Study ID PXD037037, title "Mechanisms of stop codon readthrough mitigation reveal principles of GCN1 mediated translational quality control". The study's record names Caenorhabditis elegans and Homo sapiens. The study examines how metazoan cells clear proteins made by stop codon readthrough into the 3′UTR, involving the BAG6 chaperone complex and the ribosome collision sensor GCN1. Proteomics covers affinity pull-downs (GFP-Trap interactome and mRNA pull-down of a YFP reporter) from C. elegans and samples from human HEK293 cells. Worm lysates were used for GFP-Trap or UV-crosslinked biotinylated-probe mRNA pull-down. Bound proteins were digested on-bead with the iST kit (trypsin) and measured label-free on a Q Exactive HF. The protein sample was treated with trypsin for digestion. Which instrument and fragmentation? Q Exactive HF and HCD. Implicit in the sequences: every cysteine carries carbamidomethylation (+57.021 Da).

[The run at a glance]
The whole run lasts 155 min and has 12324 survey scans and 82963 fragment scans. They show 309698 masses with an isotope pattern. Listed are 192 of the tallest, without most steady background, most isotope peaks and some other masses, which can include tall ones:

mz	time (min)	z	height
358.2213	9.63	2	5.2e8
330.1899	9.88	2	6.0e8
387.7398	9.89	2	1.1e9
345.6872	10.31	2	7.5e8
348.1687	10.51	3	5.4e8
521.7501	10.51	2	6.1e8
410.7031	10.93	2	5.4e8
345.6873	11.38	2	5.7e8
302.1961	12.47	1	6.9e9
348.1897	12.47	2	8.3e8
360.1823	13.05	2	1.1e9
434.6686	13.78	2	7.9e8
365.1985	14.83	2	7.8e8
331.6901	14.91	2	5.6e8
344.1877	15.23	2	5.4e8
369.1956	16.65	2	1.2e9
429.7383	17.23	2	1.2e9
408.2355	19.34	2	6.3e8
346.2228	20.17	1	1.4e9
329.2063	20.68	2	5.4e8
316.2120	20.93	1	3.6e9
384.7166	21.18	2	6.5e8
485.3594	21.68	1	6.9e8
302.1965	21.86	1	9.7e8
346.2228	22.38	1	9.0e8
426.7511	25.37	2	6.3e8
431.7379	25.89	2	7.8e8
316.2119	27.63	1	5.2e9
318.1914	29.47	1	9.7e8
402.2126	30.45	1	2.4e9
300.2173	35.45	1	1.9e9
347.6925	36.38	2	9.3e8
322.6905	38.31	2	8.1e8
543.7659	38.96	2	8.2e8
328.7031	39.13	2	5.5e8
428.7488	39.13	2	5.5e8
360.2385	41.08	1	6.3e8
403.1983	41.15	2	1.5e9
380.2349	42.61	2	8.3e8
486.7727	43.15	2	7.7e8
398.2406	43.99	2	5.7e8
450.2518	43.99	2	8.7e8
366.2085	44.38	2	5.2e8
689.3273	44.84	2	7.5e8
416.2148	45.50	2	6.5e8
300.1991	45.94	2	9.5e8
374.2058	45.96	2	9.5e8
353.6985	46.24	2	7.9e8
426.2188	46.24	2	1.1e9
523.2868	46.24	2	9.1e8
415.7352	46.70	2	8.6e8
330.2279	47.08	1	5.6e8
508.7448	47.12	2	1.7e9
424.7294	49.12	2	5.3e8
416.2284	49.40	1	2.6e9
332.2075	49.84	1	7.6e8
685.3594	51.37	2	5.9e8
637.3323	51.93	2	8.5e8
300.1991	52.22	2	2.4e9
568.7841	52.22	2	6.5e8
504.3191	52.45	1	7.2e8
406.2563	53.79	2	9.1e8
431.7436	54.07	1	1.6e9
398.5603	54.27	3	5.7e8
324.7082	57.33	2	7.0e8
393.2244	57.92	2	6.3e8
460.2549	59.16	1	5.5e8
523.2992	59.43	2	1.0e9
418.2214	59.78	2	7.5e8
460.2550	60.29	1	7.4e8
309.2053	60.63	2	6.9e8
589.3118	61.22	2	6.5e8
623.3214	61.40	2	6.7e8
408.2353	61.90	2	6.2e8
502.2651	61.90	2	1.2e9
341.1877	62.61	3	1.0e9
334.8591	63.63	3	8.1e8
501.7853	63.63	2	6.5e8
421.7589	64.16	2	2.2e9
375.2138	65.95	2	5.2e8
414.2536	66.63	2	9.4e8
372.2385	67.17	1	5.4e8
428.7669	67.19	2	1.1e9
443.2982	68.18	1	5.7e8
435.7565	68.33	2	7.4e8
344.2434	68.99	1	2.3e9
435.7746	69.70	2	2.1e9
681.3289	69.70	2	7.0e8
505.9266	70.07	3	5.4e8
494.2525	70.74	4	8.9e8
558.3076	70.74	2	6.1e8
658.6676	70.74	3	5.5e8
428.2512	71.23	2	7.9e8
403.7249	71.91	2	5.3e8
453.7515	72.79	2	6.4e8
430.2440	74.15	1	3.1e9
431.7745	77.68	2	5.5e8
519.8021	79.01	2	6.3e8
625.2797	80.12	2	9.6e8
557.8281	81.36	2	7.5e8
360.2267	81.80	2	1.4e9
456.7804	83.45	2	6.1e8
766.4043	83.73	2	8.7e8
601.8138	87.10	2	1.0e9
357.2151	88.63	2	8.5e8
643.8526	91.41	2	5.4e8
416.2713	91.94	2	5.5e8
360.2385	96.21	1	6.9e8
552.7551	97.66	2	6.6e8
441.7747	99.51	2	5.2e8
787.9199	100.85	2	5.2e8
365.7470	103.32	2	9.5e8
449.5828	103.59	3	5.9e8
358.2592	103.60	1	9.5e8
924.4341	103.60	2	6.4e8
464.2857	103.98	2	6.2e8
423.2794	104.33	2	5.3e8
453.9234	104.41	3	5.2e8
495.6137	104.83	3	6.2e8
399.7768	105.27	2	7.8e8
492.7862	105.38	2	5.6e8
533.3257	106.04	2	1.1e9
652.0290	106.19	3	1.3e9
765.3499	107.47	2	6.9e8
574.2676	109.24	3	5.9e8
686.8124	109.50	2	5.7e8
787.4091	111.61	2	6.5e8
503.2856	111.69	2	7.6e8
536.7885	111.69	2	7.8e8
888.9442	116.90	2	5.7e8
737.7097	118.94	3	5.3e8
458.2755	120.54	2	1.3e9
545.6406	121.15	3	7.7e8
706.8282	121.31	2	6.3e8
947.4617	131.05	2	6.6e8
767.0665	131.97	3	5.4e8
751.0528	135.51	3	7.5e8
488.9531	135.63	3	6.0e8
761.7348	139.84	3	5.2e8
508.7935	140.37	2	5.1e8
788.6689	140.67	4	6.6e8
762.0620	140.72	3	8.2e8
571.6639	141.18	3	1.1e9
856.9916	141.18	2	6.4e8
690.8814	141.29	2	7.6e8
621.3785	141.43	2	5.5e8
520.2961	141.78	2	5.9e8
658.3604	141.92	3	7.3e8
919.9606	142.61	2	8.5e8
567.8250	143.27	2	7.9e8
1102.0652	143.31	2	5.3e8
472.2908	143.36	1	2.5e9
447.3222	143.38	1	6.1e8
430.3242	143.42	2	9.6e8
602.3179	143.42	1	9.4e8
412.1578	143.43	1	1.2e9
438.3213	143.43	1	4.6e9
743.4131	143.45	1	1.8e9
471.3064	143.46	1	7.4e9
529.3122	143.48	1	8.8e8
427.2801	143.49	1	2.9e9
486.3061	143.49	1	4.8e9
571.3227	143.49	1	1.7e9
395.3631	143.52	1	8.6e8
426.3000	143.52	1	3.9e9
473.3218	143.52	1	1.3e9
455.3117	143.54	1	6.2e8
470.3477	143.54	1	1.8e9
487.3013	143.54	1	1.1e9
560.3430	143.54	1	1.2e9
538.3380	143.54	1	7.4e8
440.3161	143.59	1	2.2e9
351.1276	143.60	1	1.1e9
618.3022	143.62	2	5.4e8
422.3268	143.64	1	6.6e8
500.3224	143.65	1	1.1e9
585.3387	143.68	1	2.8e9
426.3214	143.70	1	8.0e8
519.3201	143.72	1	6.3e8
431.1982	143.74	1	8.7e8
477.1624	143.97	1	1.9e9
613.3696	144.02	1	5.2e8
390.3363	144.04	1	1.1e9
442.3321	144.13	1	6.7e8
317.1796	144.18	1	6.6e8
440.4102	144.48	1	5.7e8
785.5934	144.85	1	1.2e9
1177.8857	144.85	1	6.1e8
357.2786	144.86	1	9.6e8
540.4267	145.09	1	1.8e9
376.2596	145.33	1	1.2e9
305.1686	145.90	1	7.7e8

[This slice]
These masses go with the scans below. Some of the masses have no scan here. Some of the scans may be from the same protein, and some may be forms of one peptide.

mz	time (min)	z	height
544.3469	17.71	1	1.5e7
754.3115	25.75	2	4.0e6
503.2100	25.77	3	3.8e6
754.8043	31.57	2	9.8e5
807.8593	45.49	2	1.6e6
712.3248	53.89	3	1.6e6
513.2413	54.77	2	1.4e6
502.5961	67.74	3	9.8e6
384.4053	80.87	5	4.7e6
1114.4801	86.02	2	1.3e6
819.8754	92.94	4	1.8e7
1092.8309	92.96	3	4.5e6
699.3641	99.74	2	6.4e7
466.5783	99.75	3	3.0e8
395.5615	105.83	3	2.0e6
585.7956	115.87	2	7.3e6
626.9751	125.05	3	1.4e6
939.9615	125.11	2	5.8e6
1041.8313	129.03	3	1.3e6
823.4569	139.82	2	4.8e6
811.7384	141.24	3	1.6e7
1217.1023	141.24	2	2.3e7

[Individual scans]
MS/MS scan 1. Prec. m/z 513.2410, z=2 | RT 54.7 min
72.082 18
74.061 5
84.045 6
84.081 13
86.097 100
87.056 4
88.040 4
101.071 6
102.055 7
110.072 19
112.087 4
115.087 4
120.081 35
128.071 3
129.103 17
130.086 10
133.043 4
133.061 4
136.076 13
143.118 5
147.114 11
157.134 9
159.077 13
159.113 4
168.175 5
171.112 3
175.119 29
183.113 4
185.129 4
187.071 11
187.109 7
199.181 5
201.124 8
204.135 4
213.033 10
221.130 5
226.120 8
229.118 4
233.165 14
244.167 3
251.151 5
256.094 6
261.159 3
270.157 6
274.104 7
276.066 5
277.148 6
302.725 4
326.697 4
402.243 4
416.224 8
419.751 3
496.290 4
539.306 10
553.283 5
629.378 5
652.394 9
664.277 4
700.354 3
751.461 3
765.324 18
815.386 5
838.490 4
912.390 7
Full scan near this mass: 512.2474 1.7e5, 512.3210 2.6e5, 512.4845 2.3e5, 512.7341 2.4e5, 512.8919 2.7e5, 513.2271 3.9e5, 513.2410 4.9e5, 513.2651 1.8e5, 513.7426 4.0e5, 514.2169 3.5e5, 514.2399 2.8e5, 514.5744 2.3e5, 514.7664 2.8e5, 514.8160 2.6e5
Assignments: 74.061 imm(T) | 84.045 imm(E-18) | 86.097 imm(L/I) | 87.056 imm(N) | 88.040 imm(D) | 102.055 imm(E) | 112.087 imm(R-17) | 120.081 imm(F) | 175.119 y(1) | 233.165 a(2) | 261.159 b(2) | 664.277 y(5) | 765.324 y(6) | 912.390 y(7)
Peptide call: IFTNEMDR 0.95

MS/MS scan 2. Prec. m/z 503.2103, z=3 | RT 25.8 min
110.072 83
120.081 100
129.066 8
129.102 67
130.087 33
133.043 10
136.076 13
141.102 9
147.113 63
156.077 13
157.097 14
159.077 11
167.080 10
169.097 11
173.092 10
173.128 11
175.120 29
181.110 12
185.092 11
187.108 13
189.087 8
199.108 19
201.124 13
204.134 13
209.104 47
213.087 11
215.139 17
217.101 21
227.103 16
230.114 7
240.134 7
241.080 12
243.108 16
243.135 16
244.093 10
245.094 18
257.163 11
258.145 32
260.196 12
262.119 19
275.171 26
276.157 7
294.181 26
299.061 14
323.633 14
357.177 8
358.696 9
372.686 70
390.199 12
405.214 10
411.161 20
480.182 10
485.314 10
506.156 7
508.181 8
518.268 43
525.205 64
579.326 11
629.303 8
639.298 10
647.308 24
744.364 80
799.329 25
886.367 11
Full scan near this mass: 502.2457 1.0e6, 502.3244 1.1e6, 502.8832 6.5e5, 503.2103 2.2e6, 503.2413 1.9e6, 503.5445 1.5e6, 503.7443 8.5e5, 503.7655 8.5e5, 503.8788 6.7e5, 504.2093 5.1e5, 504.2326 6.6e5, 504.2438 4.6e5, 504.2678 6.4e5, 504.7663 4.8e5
Assignments: 110.072 imm(H) | 120.081 imm(F) | 129.102 y(1)-18 | 130.087 y(1)-17 | 133.043 imm(C(cam)) | 147.113 y(1) | 181.110 a(2) | 209.104 b(2) | 294.181 y(2) | 405.214 y(3)-18 | 411.161 b(4) | 506.156 int(CSEE) | 508.181 b(5)-17 | 525.205 b(5) | 639.298 y(5) | 799.329 y(6) | 886.367 y(7)
Peptide call: HASDNPSCSEEFK 0.99

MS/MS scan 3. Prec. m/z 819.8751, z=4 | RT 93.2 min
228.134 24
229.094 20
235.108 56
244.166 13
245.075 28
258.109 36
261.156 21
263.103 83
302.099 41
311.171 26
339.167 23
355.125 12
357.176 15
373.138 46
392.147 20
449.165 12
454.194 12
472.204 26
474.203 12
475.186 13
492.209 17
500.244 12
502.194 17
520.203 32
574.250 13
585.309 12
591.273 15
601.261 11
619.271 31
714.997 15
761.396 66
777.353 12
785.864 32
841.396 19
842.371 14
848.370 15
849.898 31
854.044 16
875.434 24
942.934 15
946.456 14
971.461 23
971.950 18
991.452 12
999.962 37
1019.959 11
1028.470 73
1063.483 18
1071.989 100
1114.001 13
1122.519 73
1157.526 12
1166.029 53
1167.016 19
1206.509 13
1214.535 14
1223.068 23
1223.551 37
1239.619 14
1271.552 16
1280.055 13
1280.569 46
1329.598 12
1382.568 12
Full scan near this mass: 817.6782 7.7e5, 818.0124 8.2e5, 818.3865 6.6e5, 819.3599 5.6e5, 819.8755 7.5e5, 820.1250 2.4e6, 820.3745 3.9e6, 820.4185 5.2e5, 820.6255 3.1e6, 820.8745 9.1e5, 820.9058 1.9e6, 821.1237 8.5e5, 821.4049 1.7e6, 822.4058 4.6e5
Assignments: 228.134 int(GAV) | 229.094 int(NN) | 235.108 a(2) | 245.075 int(DE) | 258.109 int(EGA) | 261.156 y(2) | 263.103 b(2) | 302.099 int(DEG) | 357.176 int(EGAV) | 373.138 int(DEGA) | 392.147 b(3) | 449.165 b(4) | 492.209 a(5) | 500.244 y(4)-17 | 502.194 b(5)-18 | 520.203 b(5) | 591.273 a(6) | 601.261 b(6)-18 | 619.271 b(6) | 714.997 y(19)^3+ | 761.396 y(6) | 777.353 y(13)-17^2+ | 785.864 y(13)^2+ | 841.396 y(14)-17^2+ | 849.898 y(14)^2+ | 875.434 y(7) | 942.934 y(15)^2+ | 946.456 y(8) | 971.461 y(16)^2+ | 991.452 y(17)-17^2+ | 999.962 y(17)^2+ | 1019.959 y(18)-17^2+ | 1028.470 y(18)^2+ | 1063.483 y(19)-17^2+ | 1071.989 y(19)^2+ | 1114.001 y(20)-17^2+ | 1122.519 y(20)^2+ | 1157.526 y(21)-17^2+ | 1166.029 y(21)^2+ | 1214.535 y(22)-17^2+ | 1223.068 y(22)^2+ | 1239.619 y(10) | 1271.552 y(23)-17^2+ | 1280.055 y(23)^2+ | 1329.598 y(24)^2+
Peptide call: FDEGAVVNNSTSGGGWQSEDRHANPFQQNK 0.99

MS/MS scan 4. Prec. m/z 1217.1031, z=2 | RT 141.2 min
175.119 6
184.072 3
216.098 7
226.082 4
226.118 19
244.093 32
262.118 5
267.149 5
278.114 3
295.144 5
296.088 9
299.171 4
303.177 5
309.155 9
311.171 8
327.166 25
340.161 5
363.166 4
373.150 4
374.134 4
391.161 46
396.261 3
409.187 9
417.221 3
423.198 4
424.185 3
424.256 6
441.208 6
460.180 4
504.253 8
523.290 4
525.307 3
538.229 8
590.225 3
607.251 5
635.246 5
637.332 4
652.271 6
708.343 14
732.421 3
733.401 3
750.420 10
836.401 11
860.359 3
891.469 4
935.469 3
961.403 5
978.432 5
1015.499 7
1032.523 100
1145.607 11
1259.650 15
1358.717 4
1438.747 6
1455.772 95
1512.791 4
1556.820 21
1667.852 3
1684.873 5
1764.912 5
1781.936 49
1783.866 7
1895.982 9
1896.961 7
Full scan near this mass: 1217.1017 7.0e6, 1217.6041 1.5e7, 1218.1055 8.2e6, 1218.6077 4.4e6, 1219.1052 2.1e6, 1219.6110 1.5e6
Assignments: 175.119 y(1) | 216.098 a(2) | 226.082 b(2)-18 | 226.118 int(PQ) | 244.093 b(2) | 262.118 int(FN) | 267.149 int(FF-28) | 295.144 int(FF) | 303.177 y(3) | 309.155 int(PQT-18) | 311.171 int(PVN) | 327.166 int(PQT) | 340.161 int(NPQ) | 363.166 a(3) | 373.150 b(3)-18 | 374.134 b(3)-17 | 391.161 b(3) | 409.187 int(FFN) | 417.221 y(4) | 424.185 int(EFF) | 424.256 int(PVNI) | 441.208 int(NPQT) | 504.253 y(5) | 523.290 int(PQTPV) | 538.229 b(4) | 635.246 b(5)-17 | 637.332 int(PQTPVN) | 652.271 b(5) | 708.343 y(7) | 836.401 y(8) | 860.359 b(7)-17 | 891.469 y(17)^2+ | 935.469 y(9) | 961.403 b(8)-17 | 978.432 b(8) | 1015.499 y(10)-17 | 1032.523 y(10) | 1145.607 y(11) | 1259.650 y(12) | 1358.717 y(13) | 1438.747 y(14)-17 | 1455.772 y(14) | 1556.820 y(15) | 1667.852 y(16)-17 | 1684.873 y(16) | 1764.912 y(17)-17 | 1781.936 y(17) | 1895.982 y(18)
Peptide call: NEFFNPQTPVNIPVQGFSNGAR 0.99

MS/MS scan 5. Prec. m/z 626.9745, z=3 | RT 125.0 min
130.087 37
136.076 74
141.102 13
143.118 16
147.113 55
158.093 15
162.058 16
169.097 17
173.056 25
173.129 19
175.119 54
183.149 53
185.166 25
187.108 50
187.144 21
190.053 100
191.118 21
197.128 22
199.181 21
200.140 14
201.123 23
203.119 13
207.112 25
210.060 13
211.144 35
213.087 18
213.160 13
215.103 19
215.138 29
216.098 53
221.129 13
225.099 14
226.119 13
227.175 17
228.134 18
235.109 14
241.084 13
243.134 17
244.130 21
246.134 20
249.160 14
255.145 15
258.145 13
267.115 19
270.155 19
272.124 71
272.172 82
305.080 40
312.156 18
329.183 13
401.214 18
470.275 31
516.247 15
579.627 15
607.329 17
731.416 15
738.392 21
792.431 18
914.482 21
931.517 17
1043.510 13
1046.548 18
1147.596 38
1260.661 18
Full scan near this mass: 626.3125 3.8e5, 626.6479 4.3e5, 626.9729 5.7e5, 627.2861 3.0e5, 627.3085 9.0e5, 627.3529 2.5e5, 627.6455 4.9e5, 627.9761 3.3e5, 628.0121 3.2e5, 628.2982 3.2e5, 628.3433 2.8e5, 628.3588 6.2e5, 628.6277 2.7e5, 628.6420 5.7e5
Assignments: 130.087 y(1)-17 | 147.113 y(1) | 162.058 a(1) | 190.053 b(1) | 241.084 b(2)-64 | 305.080 b(2) | 329.183 int(SQL) | 470.275 int(AELR) | 738.392 y(13)^2+ | 931.517 y(8) | 1046.548 y(9) | 1147.596 y(10)
Peptide call: (ac)-M(ox)DVSQLTDAELRDSLK 0.99

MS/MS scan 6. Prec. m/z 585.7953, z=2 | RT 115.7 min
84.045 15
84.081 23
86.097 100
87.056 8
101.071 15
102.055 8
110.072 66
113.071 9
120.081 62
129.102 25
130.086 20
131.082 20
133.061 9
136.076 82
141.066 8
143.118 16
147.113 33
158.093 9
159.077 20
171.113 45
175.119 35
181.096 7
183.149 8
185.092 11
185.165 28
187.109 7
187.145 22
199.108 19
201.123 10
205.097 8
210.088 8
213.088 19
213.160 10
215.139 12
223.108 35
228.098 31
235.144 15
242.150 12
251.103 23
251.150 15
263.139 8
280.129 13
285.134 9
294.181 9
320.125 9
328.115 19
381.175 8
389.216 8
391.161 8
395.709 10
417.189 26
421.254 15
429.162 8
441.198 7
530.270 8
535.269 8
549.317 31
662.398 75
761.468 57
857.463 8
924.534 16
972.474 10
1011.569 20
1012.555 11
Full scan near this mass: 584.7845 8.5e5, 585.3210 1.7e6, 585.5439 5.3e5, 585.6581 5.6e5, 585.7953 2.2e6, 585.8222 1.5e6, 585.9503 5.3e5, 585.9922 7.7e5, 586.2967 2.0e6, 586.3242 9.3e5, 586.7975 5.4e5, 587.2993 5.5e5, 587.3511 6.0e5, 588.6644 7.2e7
Assignments: 86.097 imm(L/I) | 87.056 imm(N) | 110.072 imm(H) | 120.081 imm(F) | 133.061 y(1) | 171.113 a(2) | 181.096 b(2)-18 | 199.108 b(2) | 280.129 y(2) | 328.115 int(PDD) | 417.189 y(3) | 429.162 b(4) | 441.198 int(PDDI) | 530.270 y(4) | 535.269 y(9)^2+ | 972.474 y(8)
Peptide call: TPDDIVLHFN 0.98

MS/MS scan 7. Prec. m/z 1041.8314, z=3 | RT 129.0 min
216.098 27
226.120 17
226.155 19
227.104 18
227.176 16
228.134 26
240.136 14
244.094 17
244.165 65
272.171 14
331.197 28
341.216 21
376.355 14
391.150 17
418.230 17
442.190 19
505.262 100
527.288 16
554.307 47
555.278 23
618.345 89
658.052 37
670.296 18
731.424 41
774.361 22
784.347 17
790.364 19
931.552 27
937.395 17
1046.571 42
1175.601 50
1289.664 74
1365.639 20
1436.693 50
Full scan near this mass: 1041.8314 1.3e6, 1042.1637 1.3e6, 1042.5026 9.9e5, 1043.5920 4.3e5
Assignments: 216.098 int(QS) | 226.155 y(2)-18 | 227.176 int(LI) | 228.134 int(IN) | 244.094 int(NE) | 244.165 y(2) | 331.197 y(3) | 418.230 y(4) | 442.190 b(5)-18 | 505.262 y(5) | 555.278 b(6)-18 | 618.345 y(6) | 731.424 y(7) | 784.347 b(8)-17 | 931.552 y(9) | 1046.571 y(10) | 1289.664 y(12)
Peptide call: LSDGSINNQSNLNDSQFNEDSLIISSSPK 0.90

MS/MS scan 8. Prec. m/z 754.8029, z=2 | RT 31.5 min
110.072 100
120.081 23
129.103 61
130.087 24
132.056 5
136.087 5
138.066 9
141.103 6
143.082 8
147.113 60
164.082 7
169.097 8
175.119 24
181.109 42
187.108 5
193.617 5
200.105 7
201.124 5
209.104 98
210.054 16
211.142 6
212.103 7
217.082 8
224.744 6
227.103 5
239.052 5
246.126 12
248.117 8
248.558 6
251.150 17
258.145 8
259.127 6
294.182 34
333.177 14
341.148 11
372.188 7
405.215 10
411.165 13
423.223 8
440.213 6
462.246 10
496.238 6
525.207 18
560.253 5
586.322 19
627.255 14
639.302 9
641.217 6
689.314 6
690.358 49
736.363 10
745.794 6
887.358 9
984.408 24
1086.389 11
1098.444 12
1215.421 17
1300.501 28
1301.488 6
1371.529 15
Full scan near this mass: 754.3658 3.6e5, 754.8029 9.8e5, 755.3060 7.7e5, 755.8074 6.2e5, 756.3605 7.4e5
Assignments: no assignments
Peptide call: no reliable match

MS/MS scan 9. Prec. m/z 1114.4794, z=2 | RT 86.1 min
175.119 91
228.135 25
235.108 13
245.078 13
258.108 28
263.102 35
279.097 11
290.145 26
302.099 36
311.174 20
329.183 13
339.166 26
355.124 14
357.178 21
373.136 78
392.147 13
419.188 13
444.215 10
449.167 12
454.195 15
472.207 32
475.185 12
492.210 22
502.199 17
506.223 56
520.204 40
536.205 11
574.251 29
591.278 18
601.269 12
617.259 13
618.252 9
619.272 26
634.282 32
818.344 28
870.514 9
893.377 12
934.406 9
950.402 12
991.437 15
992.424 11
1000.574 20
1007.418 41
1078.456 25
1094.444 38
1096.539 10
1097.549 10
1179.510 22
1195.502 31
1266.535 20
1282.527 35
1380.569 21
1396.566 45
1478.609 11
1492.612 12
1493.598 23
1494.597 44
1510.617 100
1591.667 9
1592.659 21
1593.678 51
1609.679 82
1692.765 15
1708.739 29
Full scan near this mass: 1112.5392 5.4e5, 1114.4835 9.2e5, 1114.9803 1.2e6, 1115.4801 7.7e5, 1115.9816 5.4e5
Against scan 3, this peptide measures about 1048.53 Da lighter. Shared peaks include that scan's b(2), b(3), b(4), b(5) and b(6).
Assignments: 175.119 y(1) | 228.135 int(GAV) | 235.108 a(2) | 245.078 int(DE) | 258.108 int(EGA) | 263.102 b(2) | 290.145 y(2) | 302.099 int(DEG) | 357.178 int(EGAV) | 373.136 int(DEGA) | 392.147 b(3) | 419.188 y(3) | 449.167 b(4) | 492.210 a(5) | 502.199 b(5)-18 | 506.223 y(4) | 520.204 b(5) | 591.278 a(6) | 601.269 b(6)-18 | 617.259 y(5)-17 | 619.272 b(6) | 634.282 y(5) | 818.344 y(6)-18 | 893.377 y(7) | 950.402 y(8) | 1007.418 y(9) | 1094.444 y(10) | 1195.502 y(11) | 1282.527 y(12) | 1396.566 y(13) | 1492.612 y(14)-18 | 1493.598 y(14)-17 | 1510.617 y(14) | 1591.667 y(15)-18 | 1592.659 y(15)-17 | 1609.679 y(15) | 1708.739 y(16)
Peptide call: FDEGAVVNNSTSGGGW(ox)QSEDR 0.75

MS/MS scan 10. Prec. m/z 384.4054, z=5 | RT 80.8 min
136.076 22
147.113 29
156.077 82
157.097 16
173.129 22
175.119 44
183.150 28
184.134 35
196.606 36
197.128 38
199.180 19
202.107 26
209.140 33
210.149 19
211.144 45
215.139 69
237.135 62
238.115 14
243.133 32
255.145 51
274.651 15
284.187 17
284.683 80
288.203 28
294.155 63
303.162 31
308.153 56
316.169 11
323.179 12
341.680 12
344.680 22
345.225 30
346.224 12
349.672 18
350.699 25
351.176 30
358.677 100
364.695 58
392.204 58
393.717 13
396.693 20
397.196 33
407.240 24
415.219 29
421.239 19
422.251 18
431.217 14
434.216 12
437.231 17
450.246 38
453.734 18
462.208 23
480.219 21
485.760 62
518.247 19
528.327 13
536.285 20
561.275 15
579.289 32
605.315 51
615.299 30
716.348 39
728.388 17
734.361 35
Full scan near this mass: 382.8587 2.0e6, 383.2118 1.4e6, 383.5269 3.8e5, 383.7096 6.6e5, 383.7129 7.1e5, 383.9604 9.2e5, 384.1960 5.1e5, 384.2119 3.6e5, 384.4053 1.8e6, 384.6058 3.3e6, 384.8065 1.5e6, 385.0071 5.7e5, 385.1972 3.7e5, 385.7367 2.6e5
Assignments: 156.077 y(1) | 196.606 y(3)^2+ | 237.135 y(2)-18 | 255.145 y(2) | 274.651 y(5)^2+ | 294.155 int(HGV) | 303.162 y(6)^2+ | 349.672 b(7)-18^2+ | 351.176 int(GGVH) | 358.677 b(7)^2+ | 392.204 y(3) | 407.240 int(GVHL) | 415.219 b(8)^2+ | 431.217 int(HGVH) | 462.208 b(5)-18 | 480.219 b(5) | 536.285 b(10)^2+ | 561.275 b(6)-18 | 579.289 b(6) | 605.315 y(6) | 615.299 int(PSHGVH) | 716.348 b(7) | 734.361 y(7)
Peptide call: TPSHGVHLIEIEGGVHVH 0.99

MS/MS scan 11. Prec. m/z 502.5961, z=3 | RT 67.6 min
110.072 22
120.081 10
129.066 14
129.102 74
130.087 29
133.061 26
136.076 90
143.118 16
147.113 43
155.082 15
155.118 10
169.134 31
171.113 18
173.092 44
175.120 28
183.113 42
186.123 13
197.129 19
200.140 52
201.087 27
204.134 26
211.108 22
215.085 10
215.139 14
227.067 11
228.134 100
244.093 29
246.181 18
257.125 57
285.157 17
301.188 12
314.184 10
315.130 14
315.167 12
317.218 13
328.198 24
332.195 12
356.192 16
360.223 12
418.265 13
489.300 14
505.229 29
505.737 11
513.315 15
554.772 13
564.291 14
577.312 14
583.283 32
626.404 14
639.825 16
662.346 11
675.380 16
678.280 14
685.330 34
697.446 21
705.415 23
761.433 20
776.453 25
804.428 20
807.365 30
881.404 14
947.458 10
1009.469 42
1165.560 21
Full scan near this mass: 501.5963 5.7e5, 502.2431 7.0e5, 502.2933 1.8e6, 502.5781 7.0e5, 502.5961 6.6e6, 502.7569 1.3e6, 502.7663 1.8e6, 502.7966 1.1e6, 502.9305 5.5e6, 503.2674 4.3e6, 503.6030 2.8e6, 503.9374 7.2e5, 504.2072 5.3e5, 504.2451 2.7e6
Assignments: no assignments
Peptide call: unknown

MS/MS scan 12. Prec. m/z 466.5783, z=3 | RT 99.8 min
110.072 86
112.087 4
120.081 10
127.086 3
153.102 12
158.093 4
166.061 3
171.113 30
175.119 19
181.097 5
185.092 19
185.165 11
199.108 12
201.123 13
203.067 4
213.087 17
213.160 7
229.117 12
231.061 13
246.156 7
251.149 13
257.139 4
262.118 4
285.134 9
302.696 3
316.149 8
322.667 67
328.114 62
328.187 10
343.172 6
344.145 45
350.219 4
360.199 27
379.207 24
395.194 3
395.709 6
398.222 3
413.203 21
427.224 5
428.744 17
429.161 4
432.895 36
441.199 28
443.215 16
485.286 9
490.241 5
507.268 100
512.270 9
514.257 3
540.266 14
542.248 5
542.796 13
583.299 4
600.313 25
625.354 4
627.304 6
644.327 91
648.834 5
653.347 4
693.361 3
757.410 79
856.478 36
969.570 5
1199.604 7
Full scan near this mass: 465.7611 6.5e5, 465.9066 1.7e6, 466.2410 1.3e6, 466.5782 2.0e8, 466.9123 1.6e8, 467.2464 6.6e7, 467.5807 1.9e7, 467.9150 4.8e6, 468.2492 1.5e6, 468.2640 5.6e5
Against scan 6, this peptide measures about 227.14 Da heavier. Shared peaks include scan 6's b(2) and b(4). Moved by the same mass, divided by the ion's charge: scan 6's y(1) to 360.199 (y(3) here), y(2) to 507.268 (y(4) here), y(3) to 644.327 (y(5) here), y(4) to 757.410 (y(6) here), y(9)^2+ to 648.834 (y(11)^2+ here).
Assignments: 110.072 imm(H) | 112.087 imm(R-17) | 120.081 imm(F) | 158.093 y(1)-17 | 171.113 a(2) | 175.119 y(1) | 181.097 b(2)-18 | 185.092 int(PD-28) | 185.165 int(IV-28) | 199.108 b(2) | 201.123 int(DI-28) | 203.067 int(DD-28) | 213.087 int(PD) | 213.160 int(IV) | 229.117 int(DI) | 231.061 int(DD) | 246.156 y(2) | 251.149 int(LH) | 257.139 int(HF-28) | 262.118 int(FN) | 285.134 int(HF) | 322.667 y(5)^2+ | 328.114 int(PDD) | 328.187 int(DIV) | 343.172 y(3)-17 | 344.145 int(DDI) | 350.219 int(VLH) | 360.199 y(3) | 379.207 y(6)^2+ | 398.222 int(LHF) | 428.744 y(7)^2+ | 429.161 b(4) | 432.895 y(11)^3+ | 441.199 int(PDDI) | 443.215 int(DDIV) | 485.286 y(8)^2+ | 490.241 y(4)-17 | 507.268 y(4) | 540.266 int(PDDIV) | 542.248 b(5) | 542.796 y(9)^2+ | 600.313 y(10)^2+ | 627.304 y(5)-17 | 644.327 y(5) | 648.834 y(11)^2+ | 653.347 int(PDDIVL) | 757.410 y(6) | 856.478 y(7) | 969.570 y(8)
Peptide call: TPDDIVLHFNAR 0.99

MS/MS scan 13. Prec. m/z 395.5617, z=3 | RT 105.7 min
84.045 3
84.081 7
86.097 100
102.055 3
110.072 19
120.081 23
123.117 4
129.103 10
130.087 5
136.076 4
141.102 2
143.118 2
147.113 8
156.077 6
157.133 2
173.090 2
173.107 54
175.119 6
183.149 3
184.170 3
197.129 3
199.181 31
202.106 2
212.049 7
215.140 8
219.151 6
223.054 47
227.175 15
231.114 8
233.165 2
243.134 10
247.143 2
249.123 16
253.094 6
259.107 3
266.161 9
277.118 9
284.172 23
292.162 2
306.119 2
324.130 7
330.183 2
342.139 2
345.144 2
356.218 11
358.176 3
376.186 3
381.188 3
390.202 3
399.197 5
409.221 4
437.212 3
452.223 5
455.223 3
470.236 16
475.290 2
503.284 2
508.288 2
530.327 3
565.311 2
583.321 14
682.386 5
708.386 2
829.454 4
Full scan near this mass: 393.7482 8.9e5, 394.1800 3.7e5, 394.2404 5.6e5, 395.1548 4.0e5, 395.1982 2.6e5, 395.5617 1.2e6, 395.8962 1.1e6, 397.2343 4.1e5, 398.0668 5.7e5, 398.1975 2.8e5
Assignments: 84.045 imm(E-18) | 84.081 imm(K-17) | 86.097 imm(L/I) | 102.055 imm(E) | 110.072 imm(H) | 120.081 imm(F) | 129.103 y(1)-18 | 130.087 y(1)-17 | 147.113 y(1) | 199.181 a(2) | 215.140 int(IE-28) | 219.151 int(FV-28) | 227.175 b(2) | 243.134 int(IE) | 247.143 int(FV) | 249.123 int(EF-28) | 253.094 int(DH) | 259.107 int(EF-18) | 266.161 y(2)-18 | 277.118 int(EF) | 284.172 y(2) | 292.162 y(5)^2+ | 324.130 int(ADH) | 356.218 b(3) | 358.176 int(EFV-18) | 376.186 int(EFV) | 381.188 y(3)-18 | 390.202 int(IEF) | 399.197 y(3) | 437.212 int(LADH) | 452.223 y(4)-18 | 470.236 y(4) | 475.290 a(4) | 503.284 b(4) | 565.311 y(5)-18 | 583.321 y(5) | 682.386 y(6) | 829.454 y(7)
Peptide call: LIEFVLADHK 0.99

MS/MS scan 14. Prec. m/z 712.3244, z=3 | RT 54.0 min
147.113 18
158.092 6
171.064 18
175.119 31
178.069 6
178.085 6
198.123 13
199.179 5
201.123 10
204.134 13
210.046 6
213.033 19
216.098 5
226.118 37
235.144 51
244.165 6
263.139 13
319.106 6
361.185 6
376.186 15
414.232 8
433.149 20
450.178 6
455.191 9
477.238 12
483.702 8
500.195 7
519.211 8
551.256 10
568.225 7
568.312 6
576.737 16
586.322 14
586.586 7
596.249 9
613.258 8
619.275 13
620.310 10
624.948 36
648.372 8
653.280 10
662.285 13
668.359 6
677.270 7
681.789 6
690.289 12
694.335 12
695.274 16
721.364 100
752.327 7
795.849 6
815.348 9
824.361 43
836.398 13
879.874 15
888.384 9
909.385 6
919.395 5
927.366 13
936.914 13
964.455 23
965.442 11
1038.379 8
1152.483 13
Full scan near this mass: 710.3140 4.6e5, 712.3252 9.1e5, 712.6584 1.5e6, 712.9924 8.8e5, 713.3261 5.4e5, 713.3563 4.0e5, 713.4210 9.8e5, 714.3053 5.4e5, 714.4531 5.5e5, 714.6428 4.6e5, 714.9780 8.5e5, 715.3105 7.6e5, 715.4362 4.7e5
Assignments: 158.092 y(1)-17 | 175.119 y(1) | 198.123 int(PQ-28) | 226.118 int(PQ) | 235.144 a(2) | 263.139 b(2) | 361.185 y(7)^2+ | 477.238 y(5) | 551.256 y(11)^2+ | 624.948 y(20)^3+ | 721.364 y(7) | 752.327 y(16)^2+ | 795.849 y(17)^2+ | 815.348 y(18)-18^2+ | 824.361 y(18)^2+ | 836.398 y(8) | 879.874 y(19)-17^2+ | 888.384 y(19)^2+ | 936.914 y(20)^2+ | 964.455 y(10)
Peptide call: YVPQGSSNSGGHGADPFTGSGR 0.99

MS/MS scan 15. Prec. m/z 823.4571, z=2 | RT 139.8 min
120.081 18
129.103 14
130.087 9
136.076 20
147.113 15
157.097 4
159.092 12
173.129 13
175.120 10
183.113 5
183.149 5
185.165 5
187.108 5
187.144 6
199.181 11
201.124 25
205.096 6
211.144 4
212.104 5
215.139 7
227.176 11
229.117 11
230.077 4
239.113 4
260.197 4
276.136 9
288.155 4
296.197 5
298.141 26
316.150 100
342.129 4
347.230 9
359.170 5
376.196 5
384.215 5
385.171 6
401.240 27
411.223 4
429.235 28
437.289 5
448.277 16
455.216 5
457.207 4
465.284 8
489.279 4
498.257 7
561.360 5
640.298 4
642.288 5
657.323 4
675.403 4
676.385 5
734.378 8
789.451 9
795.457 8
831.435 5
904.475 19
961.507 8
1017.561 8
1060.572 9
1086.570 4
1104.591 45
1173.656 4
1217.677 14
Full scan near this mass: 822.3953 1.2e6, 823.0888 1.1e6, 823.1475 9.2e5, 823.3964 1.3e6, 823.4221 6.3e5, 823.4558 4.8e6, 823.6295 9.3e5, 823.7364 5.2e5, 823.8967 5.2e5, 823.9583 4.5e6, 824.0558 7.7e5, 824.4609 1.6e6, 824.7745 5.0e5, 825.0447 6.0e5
Assignments: no assignments
Peptide call: unidentified

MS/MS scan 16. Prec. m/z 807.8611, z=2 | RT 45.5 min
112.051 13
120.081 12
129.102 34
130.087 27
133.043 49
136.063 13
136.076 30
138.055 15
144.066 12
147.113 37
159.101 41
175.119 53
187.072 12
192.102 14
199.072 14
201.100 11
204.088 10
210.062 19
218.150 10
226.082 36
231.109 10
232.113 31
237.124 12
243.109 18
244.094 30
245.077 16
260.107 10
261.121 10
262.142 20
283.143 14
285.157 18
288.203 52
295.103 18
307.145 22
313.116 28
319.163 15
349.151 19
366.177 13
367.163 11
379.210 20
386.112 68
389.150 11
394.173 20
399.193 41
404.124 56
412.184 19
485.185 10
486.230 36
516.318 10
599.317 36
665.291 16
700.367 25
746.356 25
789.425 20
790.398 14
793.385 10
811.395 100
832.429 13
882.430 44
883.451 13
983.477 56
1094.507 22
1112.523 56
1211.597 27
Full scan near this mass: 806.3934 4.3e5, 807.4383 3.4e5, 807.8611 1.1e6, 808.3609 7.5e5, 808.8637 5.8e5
Assignments: 129.102 y(1)-18 | 130.087 y(1)-17 | 133.043 imm(C(cam)) | 147.113 y(1) | 226.082 b(2)-18 | 232.113 int(CV-28) | 244.094 b(2) | 260.107 int(CV) | 262.142 y(2) | 386.112 b(3)-18 | 389.150 int(CVE) | 399.193 y(3) | 404.124 b(3) | 485.185 b(4)-18 | 486.230 y(4) | 599.317 y(5) | 665.291 int(PDLSHD) | 793.385 y(7)-18 | 811.395 y(7) | 882.430 y(8) | 983.477 y(9) | 1094.507 y(10)-18 | 1112.523 y(10) | 1211.597 y(11)
Peptide call: ENCVETAPDLSHDK 0.99

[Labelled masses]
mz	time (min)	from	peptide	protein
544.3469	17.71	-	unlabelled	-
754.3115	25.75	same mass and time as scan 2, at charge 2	HASDNPSCSEEFK	DUF19 domain-containing protein (O17891)
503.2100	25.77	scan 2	HASDNPSCSEEFK	DUF19 domain-containing protein (O17891)
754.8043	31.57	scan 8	unlabelled	-
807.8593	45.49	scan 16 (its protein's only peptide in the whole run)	ENCVETAPDLSHDK	clec-50 (rests on one peptide)
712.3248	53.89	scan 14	YVPQGSSNSGGHGADPFTGSGR	ufd-3
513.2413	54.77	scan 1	IFTNEMDR	crn-4
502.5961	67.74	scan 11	unlabelled	-
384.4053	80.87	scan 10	TPSHGVHLIEIEGGVHVH	lec-6
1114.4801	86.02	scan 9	FDEGAVVNNSTSGGGW(ox)QSEDR (uncertain)	lec-6, if the peptide is right
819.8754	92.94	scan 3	FDEGAVVNNSTSGGGWQSEDRHANPFQQNK	lec-6
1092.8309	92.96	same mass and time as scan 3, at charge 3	FDEGAVVNNSTSGGGWQSEDRHANPFQQNK	lec-6
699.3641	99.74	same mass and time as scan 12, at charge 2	TPDDIVLHFNAR	lec-6
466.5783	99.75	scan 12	TPDDIVLHFNAR	lec-6
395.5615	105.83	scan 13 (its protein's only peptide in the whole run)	LIEFVLADHK	symk-1 (rests on one peptide)
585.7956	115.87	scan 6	TPDDIVLHFN	lec-6
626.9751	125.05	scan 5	(ac)-M(ox)DVSQLTDAELRDSLK	emr-1
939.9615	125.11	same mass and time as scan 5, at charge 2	(ac)-M(ox)DVSQLTDAELRDSLK	emr-1
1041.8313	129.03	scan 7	LSDGSINNQSNLNDSQFNEDSLIISSSPK	emr-1
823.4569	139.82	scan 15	unlabelled	-
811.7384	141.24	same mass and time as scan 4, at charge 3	NEFFNPQTPVNIPVQGFSNGAR	lec-6
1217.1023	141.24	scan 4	NEFFNPQTPVNIPVQGFSNGAR	lec-6

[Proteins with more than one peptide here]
- Scans 3, 4, 6, 10 and 12: 5 peptides of Galectin (lec-6, Q9N384). These scans cover residues 12-33, 53-94 and 123-140 of its 146 residues. Scan 9 may belong here too.
- Scans 5 and 7: 2 peptides of Emerin homolog 1 (emr-1, O01971). These scans cover residues 1-16 and 40-68 of its 166 residues.